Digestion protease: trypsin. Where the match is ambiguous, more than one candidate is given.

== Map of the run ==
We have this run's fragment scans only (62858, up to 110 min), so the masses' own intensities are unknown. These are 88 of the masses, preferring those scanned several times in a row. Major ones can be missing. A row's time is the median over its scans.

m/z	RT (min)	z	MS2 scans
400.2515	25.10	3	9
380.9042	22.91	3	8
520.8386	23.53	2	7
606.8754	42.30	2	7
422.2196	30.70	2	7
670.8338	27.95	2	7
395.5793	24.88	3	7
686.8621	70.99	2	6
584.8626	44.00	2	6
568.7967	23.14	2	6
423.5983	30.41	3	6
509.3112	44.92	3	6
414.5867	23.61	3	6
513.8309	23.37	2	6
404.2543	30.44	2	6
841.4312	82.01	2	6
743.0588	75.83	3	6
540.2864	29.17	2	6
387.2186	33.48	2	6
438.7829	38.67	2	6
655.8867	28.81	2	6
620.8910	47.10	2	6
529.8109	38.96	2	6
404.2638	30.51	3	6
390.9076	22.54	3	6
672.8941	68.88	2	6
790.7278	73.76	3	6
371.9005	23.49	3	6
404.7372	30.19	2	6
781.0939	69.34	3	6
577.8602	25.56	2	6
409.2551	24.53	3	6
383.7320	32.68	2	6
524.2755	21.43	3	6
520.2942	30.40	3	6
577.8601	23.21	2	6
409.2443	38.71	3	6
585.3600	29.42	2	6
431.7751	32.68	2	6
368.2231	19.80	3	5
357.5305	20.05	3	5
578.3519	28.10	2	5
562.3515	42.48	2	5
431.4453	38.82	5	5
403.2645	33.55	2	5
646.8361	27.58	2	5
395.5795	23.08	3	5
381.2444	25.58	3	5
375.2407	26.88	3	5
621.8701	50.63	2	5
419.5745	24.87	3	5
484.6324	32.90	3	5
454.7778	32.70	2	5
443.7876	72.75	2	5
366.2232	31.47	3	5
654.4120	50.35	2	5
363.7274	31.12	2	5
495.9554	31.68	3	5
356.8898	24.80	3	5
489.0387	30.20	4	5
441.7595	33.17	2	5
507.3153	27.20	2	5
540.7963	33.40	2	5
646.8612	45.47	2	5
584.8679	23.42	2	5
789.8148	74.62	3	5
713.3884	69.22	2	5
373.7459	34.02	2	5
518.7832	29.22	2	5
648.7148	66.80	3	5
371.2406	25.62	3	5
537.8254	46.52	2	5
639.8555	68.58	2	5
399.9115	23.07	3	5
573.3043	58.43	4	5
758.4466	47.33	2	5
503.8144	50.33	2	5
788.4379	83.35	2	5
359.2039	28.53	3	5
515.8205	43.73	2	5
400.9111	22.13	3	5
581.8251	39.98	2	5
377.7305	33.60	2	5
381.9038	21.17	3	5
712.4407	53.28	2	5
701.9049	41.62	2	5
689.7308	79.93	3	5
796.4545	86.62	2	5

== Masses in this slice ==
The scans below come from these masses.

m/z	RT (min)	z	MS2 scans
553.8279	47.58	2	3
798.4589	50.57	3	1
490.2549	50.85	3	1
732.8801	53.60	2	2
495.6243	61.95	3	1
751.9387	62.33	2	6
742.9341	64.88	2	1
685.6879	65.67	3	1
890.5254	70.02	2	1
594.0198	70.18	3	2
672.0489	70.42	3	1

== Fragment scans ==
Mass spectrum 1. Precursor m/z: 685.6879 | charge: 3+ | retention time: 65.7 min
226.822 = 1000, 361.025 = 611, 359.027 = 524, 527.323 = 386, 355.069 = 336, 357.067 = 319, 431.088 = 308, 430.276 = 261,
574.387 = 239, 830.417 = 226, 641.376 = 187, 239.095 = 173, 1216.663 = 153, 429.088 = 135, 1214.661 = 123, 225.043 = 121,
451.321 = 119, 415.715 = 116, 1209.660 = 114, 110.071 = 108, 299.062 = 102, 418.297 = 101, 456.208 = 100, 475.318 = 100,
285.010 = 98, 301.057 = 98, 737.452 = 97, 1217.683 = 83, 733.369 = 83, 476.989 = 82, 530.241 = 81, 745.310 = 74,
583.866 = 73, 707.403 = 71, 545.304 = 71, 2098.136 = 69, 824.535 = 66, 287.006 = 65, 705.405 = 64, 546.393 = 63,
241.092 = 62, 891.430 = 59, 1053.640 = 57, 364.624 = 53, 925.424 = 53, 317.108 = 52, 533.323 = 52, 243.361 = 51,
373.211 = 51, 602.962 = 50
Ion assignments: 430.276 is y4; 545.304 is y5; 733.369 is y7; 830.417 is y8; 415.715 is y8++; 418.297 is b1; 475.318 is b2; 574.387 is b3; 737.452 is b4; 546.393 is a3
Sequence: [TMTpro]-IGVYTSGGDAPGMN[Deamidated]AAIR (confidence 0.90)

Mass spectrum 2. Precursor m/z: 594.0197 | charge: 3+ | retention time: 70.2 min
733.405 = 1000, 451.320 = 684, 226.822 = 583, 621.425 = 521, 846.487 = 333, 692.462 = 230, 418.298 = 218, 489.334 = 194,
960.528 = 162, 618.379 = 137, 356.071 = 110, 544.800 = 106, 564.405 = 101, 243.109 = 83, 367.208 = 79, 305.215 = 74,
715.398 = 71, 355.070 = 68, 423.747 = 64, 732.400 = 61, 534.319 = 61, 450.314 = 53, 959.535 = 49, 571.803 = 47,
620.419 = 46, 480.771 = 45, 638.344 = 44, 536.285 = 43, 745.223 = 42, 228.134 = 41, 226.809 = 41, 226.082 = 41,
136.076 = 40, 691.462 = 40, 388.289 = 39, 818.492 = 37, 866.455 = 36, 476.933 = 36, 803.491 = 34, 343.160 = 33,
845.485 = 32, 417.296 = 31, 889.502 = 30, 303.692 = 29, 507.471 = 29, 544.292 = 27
Ion assignments: 451.320 is y1; 564.405 is y2; 621.425 is y3; 692.462 is y4; 418.298 is b1; 489.334 is b2; 618.379 is b3; 733.405 is b4; 846.487 is b5; 960.528 is b6; 803.491 is y5-NH3; 715.398 is b4-H2O; 818.492 is a5; 228.134 is internal LN; 243.109 is internal NQ; 343.160 is internal DLN; 305.215 is intact tag
Sequence: [TMTpro]-LAEDLNQAGLK[TMTpro] (confidence 0.99)

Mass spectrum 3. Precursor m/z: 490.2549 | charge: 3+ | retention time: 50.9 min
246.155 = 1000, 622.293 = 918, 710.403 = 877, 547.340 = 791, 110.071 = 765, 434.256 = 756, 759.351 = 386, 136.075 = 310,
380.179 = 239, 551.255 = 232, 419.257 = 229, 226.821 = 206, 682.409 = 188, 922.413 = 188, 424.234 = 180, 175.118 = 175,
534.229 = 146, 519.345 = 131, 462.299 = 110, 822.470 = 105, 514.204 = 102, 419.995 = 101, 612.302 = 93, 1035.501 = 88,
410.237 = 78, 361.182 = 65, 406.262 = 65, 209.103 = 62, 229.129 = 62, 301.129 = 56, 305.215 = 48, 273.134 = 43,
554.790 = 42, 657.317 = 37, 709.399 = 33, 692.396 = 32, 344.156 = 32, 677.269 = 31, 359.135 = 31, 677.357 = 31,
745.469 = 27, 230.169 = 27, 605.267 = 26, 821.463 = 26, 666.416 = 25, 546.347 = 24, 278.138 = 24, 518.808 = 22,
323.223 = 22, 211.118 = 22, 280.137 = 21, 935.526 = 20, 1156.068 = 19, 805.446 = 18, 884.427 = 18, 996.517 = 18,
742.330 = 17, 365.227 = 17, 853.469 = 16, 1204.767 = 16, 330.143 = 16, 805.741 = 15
Ion assignments: 175.118 is y1; 246.155 is y2; 361.182 is y3; 551.255 is y4; 622.293 is y5; 759.351 is y6; 380.179 is y6++; 922.413 is y7; 1035.501 is y8; 434.256 is b1; 547.340 is b2; 710.403 is b3; 424.234 is b4++; 554.790 is b6++; 612.302 is b7++; 229.129 is y2-NH3; 344.156 is y3-NH3; 534.229 is y4-NH3; 605.267 is y5-NH3; 742.330 is y6-NH3; 692.396 is b3-H2O; 406.262 is a1; 519.345 is a2; 682.409 is a3; 209.103 is internal HA; 273.134 is internal YH-CO; 301.129 is internal YH; 514.204 is internal HAW[Trp->Kynurenin]D; 110.071 is immonium H; 136.075 is immonium Y; 305.215 is intact tag
Sequence: [TMTpro]-EIYHAW[Trp->Kynurenin]DAR (confidence 0.90)

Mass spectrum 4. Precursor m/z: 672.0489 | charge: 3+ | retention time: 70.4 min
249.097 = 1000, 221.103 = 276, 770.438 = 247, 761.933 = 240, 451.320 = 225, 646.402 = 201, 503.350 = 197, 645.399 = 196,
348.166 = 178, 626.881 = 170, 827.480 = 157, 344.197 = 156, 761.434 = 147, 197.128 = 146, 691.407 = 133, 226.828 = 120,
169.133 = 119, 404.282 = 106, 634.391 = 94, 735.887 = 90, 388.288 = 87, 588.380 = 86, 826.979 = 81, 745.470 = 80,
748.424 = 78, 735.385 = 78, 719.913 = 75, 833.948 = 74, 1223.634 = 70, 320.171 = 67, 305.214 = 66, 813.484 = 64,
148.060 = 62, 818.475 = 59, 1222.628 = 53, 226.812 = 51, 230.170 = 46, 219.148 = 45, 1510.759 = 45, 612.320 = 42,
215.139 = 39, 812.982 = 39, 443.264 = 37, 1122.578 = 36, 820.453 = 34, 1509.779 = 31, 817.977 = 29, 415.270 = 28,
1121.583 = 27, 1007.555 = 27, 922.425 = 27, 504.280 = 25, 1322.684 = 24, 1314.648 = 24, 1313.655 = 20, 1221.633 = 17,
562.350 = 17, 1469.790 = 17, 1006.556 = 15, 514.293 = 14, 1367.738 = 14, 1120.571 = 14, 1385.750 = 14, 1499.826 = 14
Ion assignments: 148.060 is y1; 404.282 is b1; 503.350 is b2; 634.391 is b3; 691.407 is b4; 820.453 is b5; 626.881 is b6++; 719.913 is b8++; 770.438 is b9++; 826.979 is b10++; 761.434 is b9-H2O++; 817.977 is b10-H2O++; 305.214 is intact tag; 761.933 is b9-H2O++ M+1; 827.480 is b10++ M+1
Sequence: [TMTpro]-VVMGEK[TMTpro]EGTLITE (confidence 0.99)

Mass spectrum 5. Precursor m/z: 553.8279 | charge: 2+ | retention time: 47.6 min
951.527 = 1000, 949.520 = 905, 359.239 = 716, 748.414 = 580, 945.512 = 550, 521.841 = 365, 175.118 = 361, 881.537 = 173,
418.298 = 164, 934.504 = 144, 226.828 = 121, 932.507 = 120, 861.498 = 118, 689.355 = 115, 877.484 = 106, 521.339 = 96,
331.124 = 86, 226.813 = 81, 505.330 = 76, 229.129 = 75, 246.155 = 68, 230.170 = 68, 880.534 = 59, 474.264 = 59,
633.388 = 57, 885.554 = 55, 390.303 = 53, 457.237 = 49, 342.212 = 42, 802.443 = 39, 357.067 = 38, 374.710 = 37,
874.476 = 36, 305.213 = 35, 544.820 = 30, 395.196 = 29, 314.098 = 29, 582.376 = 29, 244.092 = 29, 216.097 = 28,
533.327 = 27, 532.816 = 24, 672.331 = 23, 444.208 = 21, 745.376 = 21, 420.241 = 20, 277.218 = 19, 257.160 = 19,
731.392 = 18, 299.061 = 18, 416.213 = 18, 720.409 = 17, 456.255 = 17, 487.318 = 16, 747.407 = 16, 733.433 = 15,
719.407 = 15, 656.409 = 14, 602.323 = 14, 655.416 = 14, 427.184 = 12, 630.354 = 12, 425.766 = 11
Ion assignments: 175.118 is y1; 246.155 is y2; 359.239 is y3; 474.264 is y4; 602.323 is y5; 689.355 is y6; 418.298 is b1; 505.330 is b2; 633.388 is b3; 748.414 is b4; 861.498 is b5; 229.129 is y2-NH3; 342.212 is y3-NH3; 456.255 is y4-H2O; 457.237 is y4-NH3; 672.331 is y6-NH3; 487.318 is b2-H2O; 731.392 is b4-NH3; 390.303 is a1; 544.820 is prec-H2O++; 331.124 is internal SQD; 444.208 is internal SQDL; 305.213 is intact tag
Sequence: [TMTpro]-LSQDLAR (confidence 0.99)

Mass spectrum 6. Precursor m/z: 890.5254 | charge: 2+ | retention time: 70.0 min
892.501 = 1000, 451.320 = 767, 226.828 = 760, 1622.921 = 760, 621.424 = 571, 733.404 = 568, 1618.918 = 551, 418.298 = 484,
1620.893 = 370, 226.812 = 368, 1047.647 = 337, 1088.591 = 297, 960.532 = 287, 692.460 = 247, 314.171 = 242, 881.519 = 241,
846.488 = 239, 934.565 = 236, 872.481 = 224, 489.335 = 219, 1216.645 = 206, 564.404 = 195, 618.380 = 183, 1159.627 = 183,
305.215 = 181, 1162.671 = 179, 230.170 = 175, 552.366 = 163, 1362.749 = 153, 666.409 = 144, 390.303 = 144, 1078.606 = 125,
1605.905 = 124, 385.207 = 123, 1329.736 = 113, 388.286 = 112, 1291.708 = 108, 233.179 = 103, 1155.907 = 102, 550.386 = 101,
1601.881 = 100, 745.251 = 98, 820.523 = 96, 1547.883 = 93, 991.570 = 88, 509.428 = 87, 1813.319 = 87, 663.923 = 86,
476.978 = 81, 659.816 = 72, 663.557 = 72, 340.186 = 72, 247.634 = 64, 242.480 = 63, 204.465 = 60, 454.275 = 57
The same neutral mass as scan 2, in a different charge state and at about the same time. The peaks in common include that scan's b3, b4, b5, b6, y1, y2, y3 and y4.
Ion assignments: 451.320 is y1; 564.404 is y2; 621.424 is y3; 692.460 is y4; 820.523 is y5; 934.565 is y6; 1047.647 is y7; 1162.671 is y8; 1291.708 is y9; 1362.749 is y10; 418.298 is b1; 489.335 is b2; 618.380 is b3; 733.404 is b4; 846.488 is b5; 960.532 is b6; 1088.591 is b7; 1159.627 is b8; 1216.645 is b9; 1329.736 is b10; 390.303 is a1; 881.519 is prec-H2O++; 305.215 is intact tag
Sequence: [TMTpro]-LAEDLNQAGLK[TMTpro] (confidence 0.99)

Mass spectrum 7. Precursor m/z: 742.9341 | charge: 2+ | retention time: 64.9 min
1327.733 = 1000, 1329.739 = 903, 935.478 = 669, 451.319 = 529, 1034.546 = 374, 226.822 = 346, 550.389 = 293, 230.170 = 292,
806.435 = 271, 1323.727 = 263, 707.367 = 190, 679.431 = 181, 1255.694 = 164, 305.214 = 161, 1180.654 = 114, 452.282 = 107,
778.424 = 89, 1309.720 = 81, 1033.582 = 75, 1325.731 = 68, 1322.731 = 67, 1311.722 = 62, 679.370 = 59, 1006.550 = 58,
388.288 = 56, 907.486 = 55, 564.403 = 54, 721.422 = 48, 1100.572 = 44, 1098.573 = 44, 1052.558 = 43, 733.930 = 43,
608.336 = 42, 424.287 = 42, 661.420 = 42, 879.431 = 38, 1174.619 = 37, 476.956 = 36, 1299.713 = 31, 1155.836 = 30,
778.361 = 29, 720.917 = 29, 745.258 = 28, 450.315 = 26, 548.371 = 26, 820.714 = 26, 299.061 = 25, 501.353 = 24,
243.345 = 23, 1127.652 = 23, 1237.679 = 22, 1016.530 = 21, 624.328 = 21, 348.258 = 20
Ion assignments: 451.319 is y1; 550.389 is y2; 679.431 is y3; 1033.582 is y7; 452.282 is b1; 624.328 is b3; 707.367 is b4; 806.435 is b5; 935.478 is b6; 1034.546 is b7; 661.420 is y3-H2O; 1016.530 is b7-H2O; 424.287 is a1; 679.370 is a4; 907.486 is a6; 1006.550 is a7; 733.930 is prec-H2O++; 305.214 is intact tag
Sequence: [TMTpro]-FDGT[Dehydrated]VEVK[TMTpro] (confidence 0.80); alternatively [TMTpro]-FD[Dehydrated]GTVEVK[TMTpro] (confidence 0.10)
The doubt is over which residue is modified.

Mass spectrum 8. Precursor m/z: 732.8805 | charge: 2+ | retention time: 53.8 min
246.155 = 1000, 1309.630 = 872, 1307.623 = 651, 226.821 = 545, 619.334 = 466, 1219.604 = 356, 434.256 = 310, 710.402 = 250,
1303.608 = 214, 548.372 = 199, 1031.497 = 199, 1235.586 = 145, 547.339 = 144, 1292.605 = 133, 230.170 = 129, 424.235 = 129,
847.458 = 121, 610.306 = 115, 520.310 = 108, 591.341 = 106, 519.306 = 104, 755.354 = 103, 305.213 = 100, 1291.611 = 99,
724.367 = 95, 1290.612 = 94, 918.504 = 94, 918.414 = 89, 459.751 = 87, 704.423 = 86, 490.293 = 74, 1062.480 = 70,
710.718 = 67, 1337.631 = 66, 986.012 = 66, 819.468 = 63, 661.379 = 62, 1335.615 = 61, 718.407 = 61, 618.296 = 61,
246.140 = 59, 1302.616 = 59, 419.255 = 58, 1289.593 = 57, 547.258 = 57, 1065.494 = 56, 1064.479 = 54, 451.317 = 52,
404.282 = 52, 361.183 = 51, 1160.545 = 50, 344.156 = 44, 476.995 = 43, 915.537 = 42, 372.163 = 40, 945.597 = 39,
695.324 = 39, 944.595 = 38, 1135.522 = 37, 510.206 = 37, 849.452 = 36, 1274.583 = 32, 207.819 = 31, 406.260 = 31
Relative to scan 3, this peptide measures about 4.00 Da lighter. Shared peaks include that scan's b1, b2, b3, b4++, y2 and y3. Shifted by that mass, divided by the ion's charge: that scan's b7++ to 610.306, y4 to 547.258, y5 to 618.296, y6 to 755.354, y7 to 918.414.
Ion assignments: 246.155 is y2; 361.183 is y3; 547.258 is y4; 618.296 is y5; 755.354 is y6; 918.414 is y7; 1031.497 is y8; 434.256 is b1; 547.339 is b2; 710.402 is b3; 847.458 is b4; 424.235 is b4++; 918.504 is b5; 459.751 is b5++; 1219.604 is b7; 610.306 is b7++; 344.156 is y3-NH3; 406.260 is a1; 819.468 is a4; 724.367 is prec-NH3++; 372.163 is internal YHA; 510.206 is internal HAWD; 305.213 is intact tag
Sequence: [TMTpro]-EIYHAWDAR (confidence 0.99)

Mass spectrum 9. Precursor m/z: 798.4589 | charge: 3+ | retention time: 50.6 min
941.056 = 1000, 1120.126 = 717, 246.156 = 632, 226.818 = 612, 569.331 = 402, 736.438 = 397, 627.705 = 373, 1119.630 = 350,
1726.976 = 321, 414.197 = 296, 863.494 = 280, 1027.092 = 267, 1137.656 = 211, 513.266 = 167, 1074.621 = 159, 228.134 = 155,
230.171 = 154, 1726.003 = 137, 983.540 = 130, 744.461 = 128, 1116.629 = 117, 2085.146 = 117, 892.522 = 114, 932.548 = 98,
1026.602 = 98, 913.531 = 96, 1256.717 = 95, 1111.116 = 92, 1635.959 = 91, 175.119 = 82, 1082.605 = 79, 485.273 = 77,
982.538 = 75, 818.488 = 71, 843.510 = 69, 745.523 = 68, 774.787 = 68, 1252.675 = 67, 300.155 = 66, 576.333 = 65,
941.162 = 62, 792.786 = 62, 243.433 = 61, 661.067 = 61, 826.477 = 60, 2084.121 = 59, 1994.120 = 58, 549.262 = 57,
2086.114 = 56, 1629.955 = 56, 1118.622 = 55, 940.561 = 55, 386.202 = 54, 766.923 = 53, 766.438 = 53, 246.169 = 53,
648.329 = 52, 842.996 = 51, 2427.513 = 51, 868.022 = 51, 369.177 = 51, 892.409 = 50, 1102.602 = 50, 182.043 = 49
Ion assignments: 175.119 is y1; 246.156 is y2; 549.262 is y5; 648.329 is y6; 1137.656 is y8; 569.331 is y8++; 1252.675 is y9; 842.996 is y10++; 892.522 is y11++; 941.056 is y12++; 736.438 is y15+++; 300.155 is b3; 414.197 is b4; 513.266 is b5; 1256.717 is b9; 932.548 is y12-NH3++; 386.202 is a4; 485.273 is a5; 792.786 is prec-NH3+++; 744.461 is internal PVK[TMTpro]D
Sequence: ADLNVPVK[TMTpro]DGK[TMTpro]VTSDAR (confidence 0.99)

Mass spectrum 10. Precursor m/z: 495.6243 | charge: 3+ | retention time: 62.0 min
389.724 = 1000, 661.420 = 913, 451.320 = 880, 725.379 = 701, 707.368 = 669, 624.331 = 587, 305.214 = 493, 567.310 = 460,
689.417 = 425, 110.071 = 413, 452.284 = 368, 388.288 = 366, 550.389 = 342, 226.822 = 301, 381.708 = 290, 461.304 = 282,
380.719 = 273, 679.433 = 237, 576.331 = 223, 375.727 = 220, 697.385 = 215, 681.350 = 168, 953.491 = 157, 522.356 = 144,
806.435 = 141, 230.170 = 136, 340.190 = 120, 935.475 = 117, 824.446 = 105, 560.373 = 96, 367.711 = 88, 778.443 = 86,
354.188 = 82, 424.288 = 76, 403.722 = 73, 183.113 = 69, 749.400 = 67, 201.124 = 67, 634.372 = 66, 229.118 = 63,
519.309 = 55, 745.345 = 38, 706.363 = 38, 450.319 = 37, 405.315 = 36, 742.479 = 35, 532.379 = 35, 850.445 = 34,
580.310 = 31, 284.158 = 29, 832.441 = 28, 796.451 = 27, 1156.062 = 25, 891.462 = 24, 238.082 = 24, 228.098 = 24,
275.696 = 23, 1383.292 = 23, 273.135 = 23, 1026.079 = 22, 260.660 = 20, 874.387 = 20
Ion assignments: 451.320 is y1; 550.389 is y2; 275.696 is y2++; 661.420 is y3; 452.284 is b1; 567.310 is b2; 624.331 is b3; 725.379 is b4; 824.446 is b5; 935.475 is b6; 532.379 is y2-H2O; 742.479 is y4-H2O; 707.368 is b4-H2O; 806.435 is b5-H2O; 424.288 is a1; 697.385 is a4; 796.451 is a5; 183.113 is internal TV-H2O; 201.124 is internal TV; 305.214 is intact tag
Sequence: [TMTpro]-FDGTVE[Dehydrated]VK[TMTpro] (confidence 0.55); alternatively [TMTpro]-FDGT[Dehydrated]VEVK[TMTpro] (confidence 0.30)
The doubt is over which residue is modified.

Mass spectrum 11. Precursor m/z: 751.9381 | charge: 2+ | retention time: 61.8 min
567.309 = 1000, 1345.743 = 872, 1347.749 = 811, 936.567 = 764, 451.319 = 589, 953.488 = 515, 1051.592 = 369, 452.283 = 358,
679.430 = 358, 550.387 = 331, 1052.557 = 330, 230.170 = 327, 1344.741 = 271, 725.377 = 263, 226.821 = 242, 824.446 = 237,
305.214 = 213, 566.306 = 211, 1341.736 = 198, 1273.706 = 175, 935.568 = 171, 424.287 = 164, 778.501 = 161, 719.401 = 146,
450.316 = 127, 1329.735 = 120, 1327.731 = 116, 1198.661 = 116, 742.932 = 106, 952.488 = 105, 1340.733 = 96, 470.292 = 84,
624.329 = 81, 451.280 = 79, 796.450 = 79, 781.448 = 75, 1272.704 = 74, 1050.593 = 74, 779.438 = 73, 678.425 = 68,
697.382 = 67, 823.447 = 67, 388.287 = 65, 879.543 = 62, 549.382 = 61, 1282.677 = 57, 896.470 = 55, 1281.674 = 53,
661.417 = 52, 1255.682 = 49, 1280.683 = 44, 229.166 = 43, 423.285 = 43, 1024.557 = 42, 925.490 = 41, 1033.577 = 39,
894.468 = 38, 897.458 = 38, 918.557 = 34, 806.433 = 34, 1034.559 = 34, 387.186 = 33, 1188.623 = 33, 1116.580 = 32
Ion assignments: 451.319 is y1; 550.387 is y2; 679.430 is y3; 778.501 is y4; 879.543 is y5; 936.567 is y6; 1051.592 is y7; 452.283 is b1; 567.309 is b2; 624.329 is b3; 725.377 is b4; 824.446 is b5; 953.488 is b6; 1052.557 is b7; 661.417 is y3-H2O; 918.557 is y6-H2O; 1033.577 is y7-H2O; 806.433 is b5-H2O; 424.287 is a1; 697.382 is a4; 796.450 is a5; 925.490 is a6; 1024.557 is a7; 742.932 is prec-H2O++; 387.186 is internal GTVE; 305.214 is intact tag
Sequence: [TMTpro]-FDGTVEVK[TMTpro] (confidence 0.99)

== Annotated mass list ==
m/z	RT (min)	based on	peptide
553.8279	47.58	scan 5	[TMTpro]-LSQDLAR
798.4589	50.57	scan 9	ADLNVPVK[TMTpro]DGK[TMTpro]VTSDAR
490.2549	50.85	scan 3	[TMTpro]-EIYHAW[Trp->Kynurenin]DAR
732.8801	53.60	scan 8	[TMTpro]-EIYHAWDAR
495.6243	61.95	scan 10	[TMTpro]-FDGTVE[Dehydrated]VK[TMTpro] (uncertain)
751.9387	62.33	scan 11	[TMTpro]-FDGTVEVK[TMTpro]
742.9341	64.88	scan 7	[TMTpro]-FDGT[Dehydrated]VEVK[TMTpro] (site uncertain)
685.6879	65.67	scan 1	[TMTpro]-IGVYTSGGDAPGMN[Deamidated]AAIR
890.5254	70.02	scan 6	[TMTpro]-LAEDLNQAGLK[TMTpro]
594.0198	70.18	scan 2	[TMTpro]-LAEDLNQAGLK[TMTpro]
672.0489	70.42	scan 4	[TMTpro]-VVMGEK[TMTpro]EGTLITE